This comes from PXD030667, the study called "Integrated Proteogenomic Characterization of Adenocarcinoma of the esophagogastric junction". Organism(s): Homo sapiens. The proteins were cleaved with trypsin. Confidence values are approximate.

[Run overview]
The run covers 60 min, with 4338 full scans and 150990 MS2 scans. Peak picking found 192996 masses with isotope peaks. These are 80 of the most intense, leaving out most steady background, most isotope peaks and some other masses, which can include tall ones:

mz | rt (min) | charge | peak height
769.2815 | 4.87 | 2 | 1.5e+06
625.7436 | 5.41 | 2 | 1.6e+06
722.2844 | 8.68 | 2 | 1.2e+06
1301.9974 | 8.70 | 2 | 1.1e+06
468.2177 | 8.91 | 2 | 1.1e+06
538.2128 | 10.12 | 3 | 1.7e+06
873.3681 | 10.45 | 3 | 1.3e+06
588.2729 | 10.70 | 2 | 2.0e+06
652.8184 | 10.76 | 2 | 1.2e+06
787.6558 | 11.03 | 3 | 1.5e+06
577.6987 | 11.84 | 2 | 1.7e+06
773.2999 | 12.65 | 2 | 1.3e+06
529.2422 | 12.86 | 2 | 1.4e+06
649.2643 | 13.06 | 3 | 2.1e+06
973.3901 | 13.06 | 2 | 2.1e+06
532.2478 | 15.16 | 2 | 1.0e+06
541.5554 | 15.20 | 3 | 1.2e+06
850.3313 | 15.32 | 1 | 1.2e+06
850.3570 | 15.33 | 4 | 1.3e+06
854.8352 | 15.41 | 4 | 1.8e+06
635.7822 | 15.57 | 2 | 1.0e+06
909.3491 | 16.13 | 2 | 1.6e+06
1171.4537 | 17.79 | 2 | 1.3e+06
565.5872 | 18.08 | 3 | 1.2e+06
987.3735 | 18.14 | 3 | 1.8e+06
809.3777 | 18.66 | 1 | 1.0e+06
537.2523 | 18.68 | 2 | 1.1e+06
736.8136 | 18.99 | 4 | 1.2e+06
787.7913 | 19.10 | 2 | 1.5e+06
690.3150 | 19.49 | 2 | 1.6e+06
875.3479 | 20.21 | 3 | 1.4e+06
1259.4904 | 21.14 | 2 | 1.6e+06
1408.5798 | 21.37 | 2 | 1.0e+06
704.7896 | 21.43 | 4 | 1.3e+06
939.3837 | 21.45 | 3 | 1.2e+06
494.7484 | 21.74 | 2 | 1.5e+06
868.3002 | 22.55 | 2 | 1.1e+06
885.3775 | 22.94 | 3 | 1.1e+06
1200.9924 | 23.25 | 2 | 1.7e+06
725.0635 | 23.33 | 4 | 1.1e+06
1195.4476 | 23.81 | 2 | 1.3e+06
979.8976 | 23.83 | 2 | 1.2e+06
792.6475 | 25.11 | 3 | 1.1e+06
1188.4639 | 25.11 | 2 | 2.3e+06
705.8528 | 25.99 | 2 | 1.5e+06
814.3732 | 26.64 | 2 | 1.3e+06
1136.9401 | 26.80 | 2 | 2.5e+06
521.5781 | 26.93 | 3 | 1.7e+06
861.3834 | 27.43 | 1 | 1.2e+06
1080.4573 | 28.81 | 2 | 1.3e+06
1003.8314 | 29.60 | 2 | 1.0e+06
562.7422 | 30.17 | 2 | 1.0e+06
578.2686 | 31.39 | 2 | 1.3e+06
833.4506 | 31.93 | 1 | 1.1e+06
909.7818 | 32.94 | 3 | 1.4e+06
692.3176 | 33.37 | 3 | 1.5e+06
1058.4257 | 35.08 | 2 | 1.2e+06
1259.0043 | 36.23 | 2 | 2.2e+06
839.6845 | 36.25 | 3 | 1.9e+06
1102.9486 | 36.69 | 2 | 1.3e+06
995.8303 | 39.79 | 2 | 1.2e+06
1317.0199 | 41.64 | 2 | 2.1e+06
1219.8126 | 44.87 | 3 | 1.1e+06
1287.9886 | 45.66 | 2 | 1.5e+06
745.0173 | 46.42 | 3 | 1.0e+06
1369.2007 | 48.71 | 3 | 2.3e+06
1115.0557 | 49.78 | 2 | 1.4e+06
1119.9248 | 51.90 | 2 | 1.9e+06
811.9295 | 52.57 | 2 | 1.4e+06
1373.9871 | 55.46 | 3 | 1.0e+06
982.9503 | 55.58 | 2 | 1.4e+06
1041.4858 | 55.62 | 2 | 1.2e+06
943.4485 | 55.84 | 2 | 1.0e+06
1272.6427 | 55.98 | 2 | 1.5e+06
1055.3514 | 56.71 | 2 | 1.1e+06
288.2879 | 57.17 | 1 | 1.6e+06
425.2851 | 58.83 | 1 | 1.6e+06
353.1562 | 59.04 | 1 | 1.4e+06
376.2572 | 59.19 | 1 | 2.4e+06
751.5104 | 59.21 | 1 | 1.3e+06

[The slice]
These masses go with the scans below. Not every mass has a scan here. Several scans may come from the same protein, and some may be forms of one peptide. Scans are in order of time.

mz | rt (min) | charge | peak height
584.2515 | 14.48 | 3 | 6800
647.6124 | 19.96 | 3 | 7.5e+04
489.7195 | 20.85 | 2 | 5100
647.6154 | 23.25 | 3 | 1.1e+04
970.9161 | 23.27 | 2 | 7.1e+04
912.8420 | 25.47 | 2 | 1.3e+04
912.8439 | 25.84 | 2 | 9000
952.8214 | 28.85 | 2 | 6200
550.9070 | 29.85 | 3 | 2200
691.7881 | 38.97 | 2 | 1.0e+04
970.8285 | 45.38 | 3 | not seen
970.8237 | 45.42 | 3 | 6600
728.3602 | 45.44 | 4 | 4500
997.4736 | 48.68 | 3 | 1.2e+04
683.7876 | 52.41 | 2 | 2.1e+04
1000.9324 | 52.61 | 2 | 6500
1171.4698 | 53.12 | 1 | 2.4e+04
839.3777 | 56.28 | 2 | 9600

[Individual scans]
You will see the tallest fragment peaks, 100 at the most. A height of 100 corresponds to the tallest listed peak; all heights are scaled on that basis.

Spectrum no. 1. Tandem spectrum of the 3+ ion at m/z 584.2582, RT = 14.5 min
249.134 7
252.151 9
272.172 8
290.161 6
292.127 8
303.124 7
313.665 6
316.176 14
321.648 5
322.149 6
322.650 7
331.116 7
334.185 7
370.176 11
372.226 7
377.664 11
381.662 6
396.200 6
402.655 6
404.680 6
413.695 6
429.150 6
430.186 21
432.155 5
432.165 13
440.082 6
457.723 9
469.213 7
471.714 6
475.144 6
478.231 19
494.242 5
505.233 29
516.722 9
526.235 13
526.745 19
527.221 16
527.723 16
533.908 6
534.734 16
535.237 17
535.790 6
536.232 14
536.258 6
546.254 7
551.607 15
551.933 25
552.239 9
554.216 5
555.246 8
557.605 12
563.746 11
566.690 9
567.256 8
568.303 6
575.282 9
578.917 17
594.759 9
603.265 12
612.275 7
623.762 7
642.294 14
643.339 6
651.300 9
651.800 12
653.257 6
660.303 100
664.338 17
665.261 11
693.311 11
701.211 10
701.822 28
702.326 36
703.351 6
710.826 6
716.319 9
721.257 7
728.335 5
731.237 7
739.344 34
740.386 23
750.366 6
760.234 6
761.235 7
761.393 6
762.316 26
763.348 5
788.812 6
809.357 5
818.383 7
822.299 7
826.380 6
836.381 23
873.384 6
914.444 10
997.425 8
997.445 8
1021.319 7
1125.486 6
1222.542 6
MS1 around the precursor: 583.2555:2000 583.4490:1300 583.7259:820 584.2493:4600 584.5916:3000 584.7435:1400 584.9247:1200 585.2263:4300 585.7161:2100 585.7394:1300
Best hit: HLT(+79.97)PPQGNSPHSNER (0.99)
From: Protein Shroom3 (SHROOM3, Q8TF72)
Identified fragments:
321.65 → y5^2+
322.15 → SPH internal
334.19 → b3-H3PO4
370.18 → y6^2+
377.66 → b6^2+
404.68 → y7-H2O^2+
413.70 → y7^2+
432.17 → b3
457.72 → b9-H3PO4^2+
505.23 → y4
551.61 → parent-H3PO4^3+
555.25 → b10^2+
603.27 → y11-NH3^2+
623.76 → b11^2+
642.29 → y5
651.30 → y12-H2O^2+
651.80 → y12-NH3^2+
660.30 → y12^2+
701.82 → y13-H3PO4^2+
702.33 → y13-H3PO4^2+ 13C
739.34 → y6
788.81 → b14^2+
809.36 → y7-NH3
826.38 → y7
914.44 → b9-H3PO4
997.45 → y9
1125.49 → y10
1222.54 → y11

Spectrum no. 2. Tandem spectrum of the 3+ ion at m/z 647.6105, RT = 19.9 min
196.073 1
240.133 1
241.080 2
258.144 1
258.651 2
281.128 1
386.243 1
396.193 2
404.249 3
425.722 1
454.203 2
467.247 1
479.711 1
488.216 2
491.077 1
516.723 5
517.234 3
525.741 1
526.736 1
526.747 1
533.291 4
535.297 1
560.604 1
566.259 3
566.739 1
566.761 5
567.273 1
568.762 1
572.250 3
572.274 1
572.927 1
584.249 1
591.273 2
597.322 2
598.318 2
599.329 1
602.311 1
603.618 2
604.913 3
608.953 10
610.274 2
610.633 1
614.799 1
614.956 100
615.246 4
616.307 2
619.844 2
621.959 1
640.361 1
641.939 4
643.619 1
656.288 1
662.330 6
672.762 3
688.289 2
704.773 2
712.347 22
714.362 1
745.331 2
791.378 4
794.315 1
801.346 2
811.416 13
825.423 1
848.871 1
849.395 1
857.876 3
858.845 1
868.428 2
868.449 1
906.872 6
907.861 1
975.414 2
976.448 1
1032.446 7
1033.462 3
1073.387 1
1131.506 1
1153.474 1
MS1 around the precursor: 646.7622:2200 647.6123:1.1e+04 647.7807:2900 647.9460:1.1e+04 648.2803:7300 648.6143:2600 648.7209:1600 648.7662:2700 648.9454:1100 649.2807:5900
Best hit: VHFC(+57.02)S(+79.97)VPENEEDASLK (0.90)
From: Protein Shroom3 (SHROOM3, Q8TF72)
Identified fragments:
258.14 → y5-H2O^2+
396.19 → y7^2+
526.74 → b9-H3PO4^2+
533.29 → y5
566.26 → y10^2+
614.96 → parent-H3PO4^3+
641.94 → parent-NH3^3+
662.33 → y6
704.77 → b11^2+
791.38 → y7
848.87 → b15-H3PO4^2+
1131.51 → y10

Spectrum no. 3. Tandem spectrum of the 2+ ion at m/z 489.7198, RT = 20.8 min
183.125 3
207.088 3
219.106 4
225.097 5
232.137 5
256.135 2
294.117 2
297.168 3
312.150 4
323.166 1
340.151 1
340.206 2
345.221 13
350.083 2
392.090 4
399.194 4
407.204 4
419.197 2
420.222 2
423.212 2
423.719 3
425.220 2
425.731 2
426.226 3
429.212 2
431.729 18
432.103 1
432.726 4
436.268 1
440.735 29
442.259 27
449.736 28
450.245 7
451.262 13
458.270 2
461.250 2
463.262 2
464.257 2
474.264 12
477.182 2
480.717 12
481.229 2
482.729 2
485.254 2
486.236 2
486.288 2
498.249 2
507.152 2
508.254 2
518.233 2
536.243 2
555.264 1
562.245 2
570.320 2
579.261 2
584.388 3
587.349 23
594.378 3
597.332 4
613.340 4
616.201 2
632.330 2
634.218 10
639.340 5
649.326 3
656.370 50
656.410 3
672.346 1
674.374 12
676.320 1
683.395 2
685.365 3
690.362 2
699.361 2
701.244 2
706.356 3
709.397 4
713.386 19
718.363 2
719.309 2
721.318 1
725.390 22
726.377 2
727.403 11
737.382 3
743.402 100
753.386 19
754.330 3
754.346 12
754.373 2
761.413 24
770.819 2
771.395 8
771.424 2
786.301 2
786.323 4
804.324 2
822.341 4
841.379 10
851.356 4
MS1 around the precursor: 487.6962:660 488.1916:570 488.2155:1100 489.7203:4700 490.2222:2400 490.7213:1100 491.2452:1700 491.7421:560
Best hit: HSS(+79.97)LELGR (0.99)
From: Protein Shroom3 (SHROOM3, Q8TF72)
Identified fragments:
207.09 → b2-H2O
225.10 → b2
232.14 → y2
294.12 → b3-H3PO4
345.22 → y3
392.09 → b3
407.20 → b4-H3PO4
440.74 → parent-H3PO4^2+
474.26 → y4
480.72 → parent-H2O^2+
536.24 → b5-H3PO4
570.32 → y5-NH3
587.35 → y5
616.20 → b5-H2O
634.22 → b5
649.33 → b6-H3PO4
656.37 → y6-H3PO4
706.36 → b7-H3PO4
743.40 → y7-H3PO4
754.35 → y6
786.32 → b7-H2O
804.32 → b7
841.38 → y7

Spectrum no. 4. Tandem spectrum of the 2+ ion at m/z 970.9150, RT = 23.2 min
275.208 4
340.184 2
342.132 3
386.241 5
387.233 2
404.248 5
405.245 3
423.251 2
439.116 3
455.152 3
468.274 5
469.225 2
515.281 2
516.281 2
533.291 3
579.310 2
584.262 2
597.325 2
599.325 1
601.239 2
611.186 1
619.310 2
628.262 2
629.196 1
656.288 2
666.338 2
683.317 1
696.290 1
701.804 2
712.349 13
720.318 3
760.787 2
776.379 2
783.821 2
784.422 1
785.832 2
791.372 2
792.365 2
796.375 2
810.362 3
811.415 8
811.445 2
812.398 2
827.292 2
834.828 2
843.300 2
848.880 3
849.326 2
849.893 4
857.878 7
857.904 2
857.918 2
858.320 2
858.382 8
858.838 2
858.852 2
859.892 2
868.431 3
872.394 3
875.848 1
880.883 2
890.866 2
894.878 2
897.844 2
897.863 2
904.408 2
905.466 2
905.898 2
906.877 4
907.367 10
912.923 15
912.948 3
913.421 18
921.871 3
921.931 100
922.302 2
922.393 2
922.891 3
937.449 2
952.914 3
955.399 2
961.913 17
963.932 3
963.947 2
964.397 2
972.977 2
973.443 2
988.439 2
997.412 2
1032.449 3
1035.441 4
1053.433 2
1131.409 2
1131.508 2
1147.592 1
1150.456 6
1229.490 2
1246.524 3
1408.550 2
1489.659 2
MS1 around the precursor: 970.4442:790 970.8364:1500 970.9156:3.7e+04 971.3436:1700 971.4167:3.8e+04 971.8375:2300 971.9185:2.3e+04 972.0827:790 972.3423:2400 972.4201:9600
Same neutral mass as scan 2, at another charge, but 3 min later. Shared peaks include scan 2's y5, y7 and y10.
Best hit: VHFC(+57.02)S(+79.97)VPENEEDASLK (0.90)
From: Protein Shroom3 (SHROOM3, Q8TF72)
Identified fragments:
515.28 → y5-H2O
516.28 → y5-NH3
533.29 → y5
791.37 → y7
848.88 → b15-H3PO4^2+
872.39 → y15-H3PO4^2+
897.86 → b15^2+
907.37 → b7
921.93 → parent-H3PO4^2+
961.91 → parent-H2O^2+
1131.51 → y10
1150.46 → b9
1408.55 → b11

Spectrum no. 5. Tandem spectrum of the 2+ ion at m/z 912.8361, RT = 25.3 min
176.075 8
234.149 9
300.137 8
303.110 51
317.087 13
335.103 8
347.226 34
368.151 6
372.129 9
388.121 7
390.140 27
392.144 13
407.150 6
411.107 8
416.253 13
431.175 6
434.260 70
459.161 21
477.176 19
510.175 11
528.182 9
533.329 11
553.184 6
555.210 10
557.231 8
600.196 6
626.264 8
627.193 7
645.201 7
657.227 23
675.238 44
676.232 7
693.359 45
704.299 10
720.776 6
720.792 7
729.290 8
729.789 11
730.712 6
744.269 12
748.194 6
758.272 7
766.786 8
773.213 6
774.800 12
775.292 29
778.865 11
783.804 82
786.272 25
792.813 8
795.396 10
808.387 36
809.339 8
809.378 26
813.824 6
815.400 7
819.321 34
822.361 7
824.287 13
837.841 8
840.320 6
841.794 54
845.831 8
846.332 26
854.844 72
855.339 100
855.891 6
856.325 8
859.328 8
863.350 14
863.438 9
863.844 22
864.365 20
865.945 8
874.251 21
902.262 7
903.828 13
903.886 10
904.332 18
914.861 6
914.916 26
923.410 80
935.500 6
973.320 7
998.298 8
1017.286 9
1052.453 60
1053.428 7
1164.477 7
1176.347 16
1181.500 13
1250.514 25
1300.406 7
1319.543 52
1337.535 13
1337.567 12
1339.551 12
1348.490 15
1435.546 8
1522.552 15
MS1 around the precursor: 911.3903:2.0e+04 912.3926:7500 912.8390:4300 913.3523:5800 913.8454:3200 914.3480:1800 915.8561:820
Best hit: AAC(+57.02)SSS(+79.97)EEDDC(+57.02)VSLSK (0.99)
From: Mitochondrial fission regulator 1-like (MTFR1L, Q9H019)
Identified fragments:
234.15 → y2
303.11 → b3
335.10 → C(+57.02)SS internal
347.23 → y3
372.13 → b4-H2O
390.14 → b4
416.25 → y4-H2O
434.26 → y4
459.16 → b5-H2O
477.18 → b5
533.33 → y5
675.24 → b7-H3PO4
693.36 → y6
773.21 → b7
792.81 → y14-H3PO4^2+
808.39 → y7
841.79 → y14^2+
863.84 → parent-H3PO4^2+
902.26 → b8
903.83 → parent-H2O^2+
904.33 → parent-NH3^2+
923.41 → y8
1017.29 → b9
1052.45 → y9
1164.48 → y10-NH3
1181.50 → y10
1250.51 → y11-H3PO4
1337.57 → y12-H3PO4
1348.49 → y11
1435.55 → y12
1522.55 → y13

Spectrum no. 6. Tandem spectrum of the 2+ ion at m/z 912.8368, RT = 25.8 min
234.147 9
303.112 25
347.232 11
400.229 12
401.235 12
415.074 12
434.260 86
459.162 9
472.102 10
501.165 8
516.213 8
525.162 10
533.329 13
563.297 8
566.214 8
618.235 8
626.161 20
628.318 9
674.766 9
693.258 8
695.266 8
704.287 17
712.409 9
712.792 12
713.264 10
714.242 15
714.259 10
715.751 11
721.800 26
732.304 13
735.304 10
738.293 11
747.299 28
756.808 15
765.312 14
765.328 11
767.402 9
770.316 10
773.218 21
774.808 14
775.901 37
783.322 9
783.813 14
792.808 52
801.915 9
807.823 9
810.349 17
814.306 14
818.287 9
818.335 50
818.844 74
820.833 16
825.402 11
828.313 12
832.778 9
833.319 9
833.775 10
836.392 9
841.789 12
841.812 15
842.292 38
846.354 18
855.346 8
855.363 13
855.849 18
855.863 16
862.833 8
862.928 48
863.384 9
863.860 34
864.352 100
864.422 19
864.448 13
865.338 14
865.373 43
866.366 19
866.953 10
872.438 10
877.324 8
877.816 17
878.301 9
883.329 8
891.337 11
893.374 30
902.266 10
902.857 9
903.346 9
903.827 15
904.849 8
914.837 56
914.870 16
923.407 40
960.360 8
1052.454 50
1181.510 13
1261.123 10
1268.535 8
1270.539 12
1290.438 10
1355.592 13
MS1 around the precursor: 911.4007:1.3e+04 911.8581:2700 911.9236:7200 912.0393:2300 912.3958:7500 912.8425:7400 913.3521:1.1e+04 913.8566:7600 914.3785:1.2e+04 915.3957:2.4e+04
Same precursor as scan 5. A modification may sit on another residue here, which would move the fragments between the two sites. The peaks in common include scan 5's y2, y3, y4, y5, y8, y9, y10 and y14^2+.
Best hit: AAC(+57.02)S(+79.97)SSEEDDC(+57.02)VSLSK (0.65); or AAC(+57.02)SS(+79.97)SEEDDC(+57.02)VSLSK (0.30)
Too few site-determining ions to place the modification firmly.
From: Mitochondrial fission regulator 1-like (MTFR1L, Q9H019)
Identified fragments (top candidate):
234.15 → y2
303.11 → b3
347.23 → y3
434.26 → y4
459.16 → b5-H3PO4
533.33 → y5
626.16 → b6-H2O
712.79 → y13-H3PO4^2+
773.22 → b7
792.81 → y14-H3PO4^2+
841.79 → y14^2+
863.86 → parent-H3PO4^2+
877.32 → y15^2+
902.27 → b8
903.83 → parent-H2O^2+
923.41 → y8
1052.45 → y9
1181.51 → y10
1268.54 → y11

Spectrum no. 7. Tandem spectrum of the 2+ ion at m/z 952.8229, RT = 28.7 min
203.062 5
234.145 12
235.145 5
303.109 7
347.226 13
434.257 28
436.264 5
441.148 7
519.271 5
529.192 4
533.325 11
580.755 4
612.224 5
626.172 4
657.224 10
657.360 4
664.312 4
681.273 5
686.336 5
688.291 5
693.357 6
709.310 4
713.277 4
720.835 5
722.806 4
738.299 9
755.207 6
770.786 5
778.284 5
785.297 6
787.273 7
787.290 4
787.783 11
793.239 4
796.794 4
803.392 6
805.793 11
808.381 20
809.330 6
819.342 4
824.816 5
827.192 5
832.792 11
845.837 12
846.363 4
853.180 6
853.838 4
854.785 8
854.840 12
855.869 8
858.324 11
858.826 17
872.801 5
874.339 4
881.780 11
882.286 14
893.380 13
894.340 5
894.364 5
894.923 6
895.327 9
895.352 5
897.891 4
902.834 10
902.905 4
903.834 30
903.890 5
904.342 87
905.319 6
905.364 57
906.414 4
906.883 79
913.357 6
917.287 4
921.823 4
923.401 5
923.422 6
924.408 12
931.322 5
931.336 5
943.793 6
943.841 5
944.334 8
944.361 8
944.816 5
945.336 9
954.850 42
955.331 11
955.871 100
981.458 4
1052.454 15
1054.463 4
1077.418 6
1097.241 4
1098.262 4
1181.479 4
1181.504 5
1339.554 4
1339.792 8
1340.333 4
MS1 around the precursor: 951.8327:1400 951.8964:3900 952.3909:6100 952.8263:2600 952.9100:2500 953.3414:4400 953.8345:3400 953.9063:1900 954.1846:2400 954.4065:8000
Best hit: AAC(+57.02)S(+79.97)S(+79.97)SEEDDC(+57.02)VSLSK (0.45); or AAC(+57.02)S(+79.97)SS(+79.97)EEDDC(+57.02)VSLSK (0.30); or AAC(+57.02)SS(+79.97)S(+79.97)EEDDC(+57.02)VSLSK (0.25)
Too few site-determining ions to place the modification firmly.
From: Mitochondrial fission regulator 1-like (MTFR1L, Q9H019)
Identified fragments (top candidate):
234.15 → y2
303.11 → b3
347.23 → y3
434.26 → y4
533.33 → y5
626.17 → b6-H3PO4
693.36 → y6
755.21 → b7-H3PO4
793.24 → y13-NH3^2+
808.38 → y7
832.79 → y14-H3PO4^2+
853.18 → b7
881.78 → y14^2+
882.29 → y14^2+ 13C
903.83 → parent-H3PO4^2+
917.29 → y15^2+
923.42 → y8
943.79 → parent-H2O^2+
1052.45 → y9
1097.24 → b9
1181.50 → y10

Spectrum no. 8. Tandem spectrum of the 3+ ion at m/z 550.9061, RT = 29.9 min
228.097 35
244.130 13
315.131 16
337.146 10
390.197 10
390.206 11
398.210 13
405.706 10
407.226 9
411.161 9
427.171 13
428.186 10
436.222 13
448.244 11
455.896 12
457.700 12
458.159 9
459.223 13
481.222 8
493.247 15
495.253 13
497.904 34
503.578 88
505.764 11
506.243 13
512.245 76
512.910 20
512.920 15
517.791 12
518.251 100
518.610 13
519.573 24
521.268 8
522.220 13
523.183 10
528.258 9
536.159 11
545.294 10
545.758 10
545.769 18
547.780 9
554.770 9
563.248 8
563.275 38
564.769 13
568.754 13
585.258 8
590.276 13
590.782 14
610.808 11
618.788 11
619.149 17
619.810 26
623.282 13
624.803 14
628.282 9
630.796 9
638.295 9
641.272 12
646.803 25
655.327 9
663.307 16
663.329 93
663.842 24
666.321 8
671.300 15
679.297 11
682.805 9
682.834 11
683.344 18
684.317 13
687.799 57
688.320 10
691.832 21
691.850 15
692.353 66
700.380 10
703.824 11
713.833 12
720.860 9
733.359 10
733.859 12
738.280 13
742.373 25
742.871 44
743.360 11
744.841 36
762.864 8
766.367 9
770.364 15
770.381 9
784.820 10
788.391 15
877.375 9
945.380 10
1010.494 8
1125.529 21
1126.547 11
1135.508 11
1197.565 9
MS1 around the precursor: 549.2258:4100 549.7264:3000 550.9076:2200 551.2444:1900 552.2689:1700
Best hit: S(+79.97)TGSIDQLSHFHNK (0.85); or ST(+79.97)GSIDQLSHFHNK (0.15)
Too few site-determining ions to place the modification firmly.
From: Protein Shroom3 (SHROOM3, Q8TF72)
Identified fragments (top candidate):
228.10 → b3-H3PO4
244.13 → y2-NH3
315.13 → b4-H3PO4
398.21 → y3
505.76 → y8^2+
518.25 → parent-H3PO4^3+
528.26 → y4-NH3
545.29 → y4
554.77 → y9-NH3^2+
563.28 → y9^2+
610.81 → y10-H2O^2+
619.81 → y10^2+
646.80 → b12-H3PO4^2+
663.33 → y11^2+
671.30 → b7-H3PO4
682.83 → y12-H2O^2+
683.34 → y12-NH3^2+
691.85 → y12^2+
703.82 → b13-H3PO4^2+
733.36 → y13-H2O^2+
733.86 → y13-NH3^2+
742.37 → y13^2+
742.87 → y13^2+ 13C
1125.53 → y9

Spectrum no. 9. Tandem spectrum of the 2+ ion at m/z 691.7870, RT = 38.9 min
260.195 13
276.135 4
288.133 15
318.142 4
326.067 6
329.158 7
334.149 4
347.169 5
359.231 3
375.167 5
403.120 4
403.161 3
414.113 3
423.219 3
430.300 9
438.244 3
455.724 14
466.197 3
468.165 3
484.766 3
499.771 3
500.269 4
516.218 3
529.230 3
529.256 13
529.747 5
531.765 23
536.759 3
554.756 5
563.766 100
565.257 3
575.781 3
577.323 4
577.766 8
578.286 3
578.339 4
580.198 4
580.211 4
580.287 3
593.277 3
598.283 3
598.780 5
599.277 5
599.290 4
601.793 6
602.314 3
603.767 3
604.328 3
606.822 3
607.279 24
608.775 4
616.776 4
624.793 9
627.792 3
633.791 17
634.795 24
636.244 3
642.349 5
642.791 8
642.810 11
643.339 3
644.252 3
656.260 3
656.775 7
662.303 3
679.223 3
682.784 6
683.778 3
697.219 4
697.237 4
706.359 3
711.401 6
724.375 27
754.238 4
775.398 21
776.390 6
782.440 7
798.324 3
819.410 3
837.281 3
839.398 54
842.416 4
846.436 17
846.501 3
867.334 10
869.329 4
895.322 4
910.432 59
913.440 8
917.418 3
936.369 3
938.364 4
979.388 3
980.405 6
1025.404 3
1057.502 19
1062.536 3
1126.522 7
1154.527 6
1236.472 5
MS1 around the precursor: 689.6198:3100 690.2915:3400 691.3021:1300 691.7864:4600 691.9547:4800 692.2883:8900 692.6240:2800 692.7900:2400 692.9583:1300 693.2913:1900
Best hit: ASS(+79.97)FADM(+15.99)M(+15.99)GILK (0.90); or AS(+79.97)SFADM(+15.99)M(+15.99)GILK (0.10)
Too few site-determining ions to place the modification firmly.
From: Mitochondrial fission regulator 1-like (MTFR1L, Q9H019)
Identified fragments (top candidate):
260.20 → y2
375.17 → b4-H3PO4
430.30 → y4
455.72 → y8^2+
529.26 → y9^2+
563.77 → y10-H3PO4^2+
607.28 → y11-H3PO4^2+
642.81 → parent-H3PO4^2+
656.26 → y11^2+
682.78 → parent-H2O^2+
724.38 → y6
775.40 → y7-CH4SO
839.40 → y7
846.44 → y8-CH4SO
910.43 → y8
1025.40 → b10-H3PO4
1057.50 → y9
1126.52 → y10-H3PO4
1236.47 → b11

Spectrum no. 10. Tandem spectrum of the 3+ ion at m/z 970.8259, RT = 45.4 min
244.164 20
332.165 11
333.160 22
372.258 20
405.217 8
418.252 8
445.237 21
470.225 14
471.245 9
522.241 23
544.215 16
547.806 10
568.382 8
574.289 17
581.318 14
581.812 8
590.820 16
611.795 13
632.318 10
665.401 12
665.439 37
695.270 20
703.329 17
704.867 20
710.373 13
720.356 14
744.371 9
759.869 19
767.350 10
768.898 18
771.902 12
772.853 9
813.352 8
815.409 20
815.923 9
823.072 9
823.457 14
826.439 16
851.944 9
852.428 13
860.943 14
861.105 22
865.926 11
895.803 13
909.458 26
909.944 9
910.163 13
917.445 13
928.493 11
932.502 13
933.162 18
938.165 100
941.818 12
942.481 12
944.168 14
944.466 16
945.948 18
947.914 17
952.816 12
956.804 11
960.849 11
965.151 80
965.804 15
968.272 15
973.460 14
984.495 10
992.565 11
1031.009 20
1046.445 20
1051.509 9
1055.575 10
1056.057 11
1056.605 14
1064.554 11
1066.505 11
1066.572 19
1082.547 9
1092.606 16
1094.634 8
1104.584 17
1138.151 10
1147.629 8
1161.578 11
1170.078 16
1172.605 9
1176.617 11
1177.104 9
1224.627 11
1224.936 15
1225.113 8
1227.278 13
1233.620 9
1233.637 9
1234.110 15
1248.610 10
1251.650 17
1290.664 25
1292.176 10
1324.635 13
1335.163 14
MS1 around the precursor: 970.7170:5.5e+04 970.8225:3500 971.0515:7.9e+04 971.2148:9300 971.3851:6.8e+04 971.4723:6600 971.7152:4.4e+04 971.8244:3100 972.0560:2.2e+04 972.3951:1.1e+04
Best hit: SPFIEEQLHTVLEKS(+79.97)PENSPPVKPK (0.95)
From: Protein Shroom3 (SHROOM3, Q8TF72)
Identified fragments:
244.16 → y2
332.17 → b3
372.26 → y3
445.24 → b4
568.38 → y5
574.29 → b5
581.32 → y11-H3PO4^2+
632.32 → b11-H2O^2+
665.44 → y6
703.33 → b6
815.41 → y14^2+
826.44 → b14^2+
860.94 → b15-H3PO4^2+
909.46 → b16-H3PO4^2+
909.94 → b15^2+
938.17 → parent-H3PO4^3+
941.82 → y24^3+
944.47 → b8
965.15 → parent-NH3^3+
1031.01 → b18-H3PO4^2+
1055.58 → y19-H3PO4^2+
1092.61 → y10
1104.58 → y19^2+
1224.63 → y21-H2O^2+
1225.11 → y21-NH3^2+
1233.62 → y21^2+

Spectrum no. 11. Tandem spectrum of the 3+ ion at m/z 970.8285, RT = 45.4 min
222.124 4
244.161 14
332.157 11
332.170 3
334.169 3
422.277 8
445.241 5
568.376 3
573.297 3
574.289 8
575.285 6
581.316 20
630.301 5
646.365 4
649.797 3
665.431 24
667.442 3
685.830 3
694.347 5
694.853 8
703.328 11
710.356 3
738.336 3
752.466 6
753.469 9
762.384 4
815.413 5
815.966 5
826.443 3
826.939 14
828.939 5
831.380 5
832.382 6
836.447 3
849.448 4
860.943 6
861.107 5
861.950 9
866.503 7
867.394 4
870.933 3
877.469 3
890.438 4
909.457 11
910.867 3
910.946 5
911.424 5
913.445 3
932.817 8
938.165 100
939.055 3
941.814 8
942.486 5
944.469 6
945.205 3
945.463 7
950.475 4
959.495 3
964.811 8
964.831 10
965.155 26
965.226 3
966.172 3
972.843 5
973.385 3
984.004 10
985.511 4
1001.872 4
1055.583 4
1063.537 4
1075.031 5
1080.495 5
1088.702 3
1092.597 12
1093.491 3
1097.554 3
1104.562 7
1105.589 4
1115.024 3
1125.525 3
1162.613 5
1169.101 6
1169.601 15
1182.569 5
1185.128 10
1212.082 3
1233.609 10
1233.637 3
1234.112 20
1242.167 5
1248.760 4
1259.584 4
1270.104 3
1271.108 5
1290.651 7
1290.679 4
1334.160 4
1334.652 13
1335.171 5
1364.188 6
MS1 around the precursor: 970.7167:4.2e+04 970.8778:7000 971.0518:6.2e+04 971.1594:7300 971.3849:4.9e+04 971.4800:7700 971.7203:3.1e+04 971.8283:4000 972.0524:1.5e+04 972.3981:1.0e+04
The same precursor as scan 10 and at about the same time. The peaks in common include that scan's y2, y5, y6, y10, y14^2+, y19^2+, y21^2+ and y24^3+.
Best hit: SPFIEEQLHTVLEKS(+79.97)PENSPPVKPK (0.99)
From: Protein Shroom3 (SHROOM3, Q8TF72)
Identified fragments:
244.16 → y2
332.16 → b3
445.24 → b4
568.38 → y5
574.29 → b5
581.32 → y11-H3PO4^2+
630.30 → y11^2+
665.43 → y6
685.83 → y12-NH3^2+
694.35 → y12^2+
694.85 → y12^2+ 13C
703.33 → b6
752.47 → y7
762.38 → b13^2+
815.41 → y14^2+
815.97 → y15-H3PO4^2+
826.44 → b14^2+
831.38 → b7
860.94 → b15-H3PO4^2+
866.50 → y8
909.46 → b16-H3PO4^2+
938.17 → parent-H3PO4^3+
941.81 → y24^3+
944.47 → b8
964.83 → parent-H2O^3+
965.16 → parent-NH3^3+
984.00 → y17^2+
1055.58 → y19-H3PO4^2+
1092.60 → y10
1104.56 → y19^2+
1169.10 → y20^2+
1169.60 → y20^2+ 13C
1182.57 → b10
1233.61 → y21^2+
1234.11 → y21^2+ 13C
1259.58 → y11
1270.10 → b22^2+
1334.16 → b23^2+

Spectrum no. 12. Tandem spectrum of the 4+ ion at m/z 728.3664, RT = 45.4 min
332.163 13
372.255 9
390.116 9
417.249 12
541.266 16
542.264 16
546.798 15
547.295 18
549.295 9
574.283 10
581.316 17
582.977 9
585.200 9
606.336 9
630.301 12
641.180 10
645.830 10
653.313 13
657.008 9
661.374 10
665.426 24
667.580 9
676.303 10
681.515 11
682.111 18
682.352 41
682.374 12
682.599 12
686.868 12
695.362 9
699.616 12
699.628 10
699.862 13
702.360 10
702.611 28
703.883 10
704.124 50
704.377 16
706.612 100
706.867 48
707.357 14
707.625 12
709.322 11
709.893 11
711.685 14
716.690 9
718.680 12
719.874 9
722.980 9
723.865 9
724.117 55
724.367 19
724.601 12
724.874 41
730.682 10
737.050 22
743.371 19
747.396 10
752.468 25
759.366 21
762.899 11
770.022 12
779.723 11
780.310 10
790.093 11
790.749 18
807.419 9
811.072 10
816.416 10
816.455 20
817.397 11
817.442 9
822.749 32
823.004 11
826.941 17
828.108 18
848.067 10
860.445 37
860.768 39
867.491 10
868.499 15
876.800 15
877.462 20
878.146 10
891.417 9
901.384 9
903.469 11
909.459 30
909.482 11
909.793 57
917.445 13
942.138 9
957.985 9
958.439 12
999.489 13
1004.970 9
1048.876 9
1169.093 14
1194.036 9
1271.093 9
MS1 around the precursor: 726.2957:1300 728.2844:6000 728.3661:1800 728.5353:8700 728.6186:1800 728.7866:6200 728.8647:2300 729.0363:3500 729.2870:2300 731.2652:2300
The same neutral mass as scan 10, at another charge and at about the same time. The peaks in common include scan 10's b3, b5, y3 and y6.
Best hit: SPFIEEQLHTVLEKS(+79.97)PENSPPVKPK (0.95)
From: Protein Shroom3 (SHROOM3, Q8TF72)
Identified fragments:
332.16 → b3
372.26 → y3
541.27 → b9^2+
546.80 → y10^2+
547.30 → y10^2+ 13C
574.28 → b5
581.32 → y11-H3PO4^2+
630.30 → y11^2+
665.43 → y6
703.88 → parent-H3PO4^4+
706.61 → y24^4+
706.87 → y24^4+ 13C
709.89 → y13-H3PO4^2+
723.87 → parent-H2O^4+
724.12 → parent-NH3^4+
724.37 → parent-NH3^4+ 13C
752.47 → y7
779.72 → y20^3+
817.44 → b14-H2O^2+
822.75 → y21^3+
860.45 → y22^3+
909.46 → y23^3+
909.48 → b16-H3PO4^2+
909.79 → y23^3+ 13C
958.44 → b16^2+
1169.09 → y20^2+

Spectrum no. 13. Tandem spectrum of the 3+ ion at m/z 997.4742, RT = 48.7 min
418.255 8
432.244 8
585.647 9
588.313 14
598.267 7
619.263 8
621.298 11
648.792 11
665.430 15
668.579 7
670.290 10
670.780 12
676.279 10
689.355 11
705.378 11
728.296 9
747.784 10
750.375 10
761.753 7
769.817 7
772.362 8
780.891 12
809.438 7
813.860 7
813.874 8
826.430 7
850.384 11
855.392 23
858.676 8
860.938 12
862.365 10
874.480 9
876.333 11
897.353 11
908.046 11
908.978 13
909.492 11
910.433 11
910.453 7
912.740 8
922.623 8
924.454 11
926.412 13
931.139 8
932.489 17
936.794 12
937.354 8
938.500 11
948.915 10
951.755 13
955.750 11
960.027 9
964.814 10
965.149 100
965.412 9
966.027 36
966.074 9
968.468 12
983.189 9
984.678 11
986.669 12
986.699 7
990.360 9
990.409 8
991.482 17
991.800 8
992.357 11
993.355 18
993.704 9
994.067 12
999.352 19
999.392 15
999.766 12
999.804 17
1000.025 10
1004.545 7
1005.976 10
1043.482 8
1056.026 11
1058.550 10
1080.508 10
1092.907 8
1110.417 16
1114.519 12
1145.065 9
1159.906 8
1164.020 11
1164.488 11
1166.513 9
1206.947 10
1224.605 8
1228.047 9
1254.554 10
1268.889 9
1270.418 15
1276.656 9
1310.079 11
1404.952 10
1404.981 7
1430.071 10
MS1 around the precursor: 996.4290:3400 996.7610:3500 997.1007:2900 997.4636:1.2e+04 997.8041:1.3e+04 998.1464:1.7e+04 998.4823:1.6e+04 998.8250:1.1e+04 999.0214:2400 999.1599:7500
Compared with scan 11, this peptide measures about 79.94 Da heavier. The peaks in common include scan 11's b14^2+ and y6. Shifted by that mass, divided by the ion's charge: scan 11's b22^2+ to 1310.08, y14^2+ to 855.39, y24^3+ to 968.47.
Best hit: SPFIEEQLHTVLEKS(+79.97)PENS(+79.97)PPVKPK (0.90)
From: Protein Shroom3 (SHROOM3, Q8TF72)
Identified fragments:
621.30 → y11-H3PO4^2+
665.43 → y6
670.29 → y11^2+
689.36 → b12-NH3^2+
826.43 → b14^2+
855.39 → y14^2+
860.94 → b15-H3PO4^2+
964.81 → parent-H3PO4^3+
968.47 → y24^3+
991.80 → parent-NH3^3+
1080.51 → y18^2+
1114.52 → b19-H3PO4^2+
1224.61 → y21-H3PO4^2+
1310.08 → b22^2+

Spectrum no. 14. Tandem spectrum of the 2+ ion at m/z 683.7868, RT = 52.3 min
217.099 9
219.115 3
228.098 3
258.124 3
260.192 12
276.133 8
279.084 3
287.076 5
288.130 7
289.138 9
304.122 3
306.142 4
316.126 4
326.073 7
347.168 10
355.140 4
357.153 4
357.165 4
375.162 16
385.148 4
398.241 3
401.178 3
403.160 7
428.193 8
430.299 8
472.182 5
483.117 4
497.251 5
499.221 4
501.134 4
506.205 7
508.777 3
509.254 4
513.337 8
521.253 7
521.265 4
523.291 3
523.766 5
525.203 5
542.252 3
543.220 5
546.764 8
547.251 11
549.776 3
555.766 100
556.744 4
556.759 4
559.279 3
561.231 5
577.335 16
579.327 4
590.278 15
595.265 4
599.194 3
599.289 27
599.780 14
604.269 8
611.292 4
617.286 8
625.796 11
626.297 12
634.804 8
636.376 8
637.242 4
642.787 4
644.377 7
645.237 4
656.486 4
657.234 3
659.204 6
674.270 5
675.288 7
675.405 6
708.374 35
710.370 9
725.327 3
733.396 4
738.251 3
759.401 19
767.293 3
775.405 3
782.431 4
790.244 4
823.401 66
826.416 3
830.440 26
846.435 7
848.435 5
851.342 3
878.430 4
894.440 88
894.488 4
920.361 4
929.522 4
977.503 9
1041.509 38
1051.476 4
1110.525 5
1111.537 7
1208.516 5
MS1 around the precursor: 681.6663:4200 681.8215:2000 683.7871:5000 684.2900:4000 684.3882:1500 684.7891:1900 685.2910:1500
Relative to scan 9, this peptide measures about 16.00 Da lighter. Shared peaks include scan 9's y2 and y4. Moved by the same mass: scan 9's y6 to 708.37, y7 to 823.40, y8 to 894.44, y9 to 1041.51.
Best hit: ASS(+79.97)FADMM(+15.99)GILK (0.95)
From: Mitochondrial fission regulator 1-like (MTFR1L, Q9H019)
Identified fragments:
228.10 → b3-H3PO4
260.19 → y2
279.08 → MM(+15.99) internal
326.07 → b3
375.16 → b4-H3PO4
430.30 → y4
501.13 → S(+79.97)FAD internal
513.34 → y5-CH4SO
555.77 → y10-H3PO4^2+
561.23 → b6-H3PO4
577.34 → y5
599.29 → y11-H3PO4^2+
634.80 → parent-H3PO4^2+
644.38 → y6-CH4SO
659.20 → b6
708.37 → y6
759.40 → y7-CH4SO
790.24 → b7
823.40 → y7
830.44 → y8-CH4SO
894.44 → y8
977.50 → y9-CH4SO
1041.51 → y9
1110.53 → y10-H3PO4
1208.52 → y10

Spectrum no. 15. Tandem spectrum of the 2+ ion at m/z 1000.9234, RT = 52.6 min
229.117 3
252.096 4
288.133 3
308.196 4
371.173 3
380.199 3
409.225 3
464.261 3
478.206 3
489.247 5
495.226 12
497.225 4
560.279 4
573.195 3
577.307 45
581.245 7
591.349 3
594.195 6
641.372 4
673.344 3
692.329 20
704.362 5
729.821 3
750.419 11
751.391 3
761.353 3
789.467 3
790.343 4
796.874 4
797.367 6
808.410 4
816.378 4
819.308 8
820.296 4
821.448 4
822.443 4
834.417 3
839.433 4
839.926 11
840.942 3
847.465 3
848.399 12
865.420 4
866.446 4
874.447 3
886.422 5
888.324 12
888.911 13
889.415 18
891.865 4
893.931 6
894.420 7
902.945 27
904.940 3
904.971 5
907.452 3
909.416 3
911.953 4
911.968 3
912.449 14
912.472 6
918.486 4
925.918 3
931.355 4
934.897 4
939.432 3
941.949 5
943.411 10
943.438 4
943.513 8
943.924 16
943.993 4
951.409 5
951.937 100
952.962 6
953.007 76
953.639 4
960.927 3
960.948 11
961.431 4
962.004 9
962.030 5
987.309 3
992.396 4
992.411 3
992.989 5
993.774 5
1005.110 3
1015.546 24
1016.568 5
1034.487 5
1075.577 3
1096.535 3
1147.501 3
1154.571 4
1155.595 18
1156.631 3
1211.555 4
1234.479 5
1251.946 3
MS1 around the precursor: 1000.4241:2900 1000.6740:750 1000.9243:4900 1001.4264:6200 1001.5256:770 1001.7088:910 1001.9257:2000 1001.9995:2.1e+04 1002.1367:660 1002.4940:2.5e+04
Best hit: DRPGS(+79.97)PES(+79.97)PLLDAPFSR (0.99)
From: Protein Shroom3 (SHROOM3, Q8TF72)
Identified fragments:
409.23 → y3
489.25 → y4-NH3
495.23 → b5-H3PO4
560.28 → y5-NH3
577.31 → y5
692.33 → y6
816.38 → y15-H3PO4^2+
819.31 → b7
888.32 → b8-H3PO4
894.42 → y16-H3PO4^2+
918.49 → y8
934.90 → y16-NH3^2+
943.41 → y16^2+
951.94 → parent-H3PO4^2+
992.41 → parent-NH3^2+
1015.55 → y9
1211.56 → b11-H3PO4

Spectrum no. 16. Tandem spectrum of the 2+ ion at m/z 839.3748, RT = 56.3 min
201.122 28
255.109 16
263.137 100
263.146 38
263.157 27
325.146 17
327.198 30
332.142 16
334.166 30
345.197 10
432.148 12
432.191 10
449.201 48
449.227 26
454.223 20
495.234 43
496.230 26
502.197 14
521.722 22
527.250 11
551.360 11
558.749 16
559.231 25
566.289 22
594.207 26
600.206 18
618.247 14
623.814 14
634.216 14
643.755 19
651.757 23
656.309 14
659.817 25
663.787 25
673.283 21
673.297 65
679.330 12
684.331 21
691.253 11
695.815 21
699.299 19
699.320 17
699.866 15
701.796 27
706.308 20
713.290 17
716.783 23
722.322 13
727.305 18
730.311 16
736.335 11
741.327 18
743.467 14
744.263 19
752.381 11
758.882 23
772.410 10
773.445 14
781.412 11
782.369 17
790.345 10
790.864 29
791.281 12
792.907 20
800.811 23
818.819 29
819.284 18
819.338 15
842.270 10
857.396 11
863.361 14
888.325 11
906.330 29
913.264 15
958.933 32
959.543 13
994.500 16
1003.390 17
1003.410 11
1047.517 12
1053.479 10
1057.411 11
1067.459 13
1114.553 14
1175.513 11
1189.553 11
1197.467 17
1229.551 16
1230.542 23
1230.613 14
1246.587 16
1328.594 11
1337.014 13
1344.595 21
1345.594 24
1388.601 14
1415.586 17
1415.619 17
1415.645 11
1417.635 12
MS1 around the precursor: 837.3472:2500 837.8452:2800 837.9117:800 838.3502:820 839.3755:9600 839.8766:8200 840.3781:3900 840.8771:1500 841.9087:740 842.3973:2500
Best hit: DRPGS(+79.97)PESPLLDAPF (0.95)
From: Protein Shroom3 (SHROOM3, Q8TF72)
Identified fragments:
255.11 → b2-NH3
263.14 → y2
449.20 → y4
495.23 → b5-H3PO4
502.20 → b9^2+
558.75 → b10^2+
566.29 → b11-H3PO4^2+
623.81 → b12-H3PO4^2+
663.79 → b12-H2O^2+
699.30 → b13-H2O^2+
772.41 → y7
888.33 → b8-H2O
906.33 → b8
1003.39 → b9
1229.55 → b11
1246.59 → b12-H3PO4
1344.60 → b12
1345.59 → b12 13C
1388.60 → y13-H2O
1415.62 → b13

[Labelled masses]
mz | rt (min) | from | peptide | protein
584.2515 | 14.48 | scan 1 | HLT(+79.97)PPQGNSPHSNER | SHROOM3
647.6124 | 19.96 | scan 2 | VHFC(+57.02)S(+79.97)VPENEEDASLK | SHROOM3
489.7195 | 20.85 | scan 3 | HSS(+79.97)LELGR | SHROOM3
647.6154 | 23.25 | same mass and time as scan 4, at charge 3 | VHFC(+57.02)S(+79.97)VPENEEDASLK | SHROOM3
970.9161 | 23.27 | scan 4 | VHFC(+57.02)S(+79.97)VPENEEDASLK | SHROOM3
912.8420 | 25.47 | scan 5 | AAC(+57.02)SSS(+79.97)EEDDC(+57.02)VSLSK | MTFR1L
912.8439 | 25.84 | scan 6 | AAC(+57.02)S(+79.97)SSEEDDC(+57.02)VSLSK (site uncertain) | MTFR1L
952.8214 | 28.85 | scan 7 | AAC(+57.02)S(+79.97)S(+79.97)SEEDDC(+57.02)VSLSK (site uncertain) | MTFR1L
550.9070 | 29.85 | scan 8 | S(+79.97)TGSIDQLSHFHNK (site uncertain) | SHROOM3
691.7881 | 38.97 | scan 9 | ASS(+79.97)FADM(+15.99)M(+15.99)GILK (site uncertain) | MTFR1L
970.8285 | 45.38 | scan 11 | SPFIEEQLHTVLEKS(+79.97)PENSPPVKPK | SHROOM3
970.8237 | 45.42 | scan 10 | SPFIEEQLHTVLEKS(+79.97)PENSPPVKPK | SHROOM3
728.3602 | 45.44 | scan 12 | SPFIEEQLHTVLEKS(+79.97)PENSPPVKPK | SHROOM3
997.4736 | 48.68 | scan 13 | SPFIEEQLHTVLEKS(+79.97)PENS(+79.97)PPVKPK | SHROOM3
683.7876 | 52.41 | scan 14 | ASS(+79.97)FADMM(+15.99)GILK | MTFR1L
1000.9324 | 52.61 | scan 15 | DRPGS(+79.97)PES(+79.97)PLLDAPFSR | SHROOM3
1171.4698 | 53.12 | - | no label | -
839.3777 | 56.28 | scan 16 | DRPGS(+79.97)PESPLLDAPF | SHROOM3

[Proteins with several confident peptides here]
- Scans 1, 2, 3, 4, 8, 10, 11, 12, 13, 15 and 16: 7 peptides of Protein Shroom3 (SHROOM3, Q8TF72). These scans cover residues 242-255, 425-449, 557-572, 574-588, 675-682 and 906-922 of its 1996 residues.
- Scans 5, 6, 7, 9 and 14: 2 peptides of Mitochondrial fission regulator 1-like (MTFR1L, Q9H019). These scans cover residues 220-247 of its 292 residues.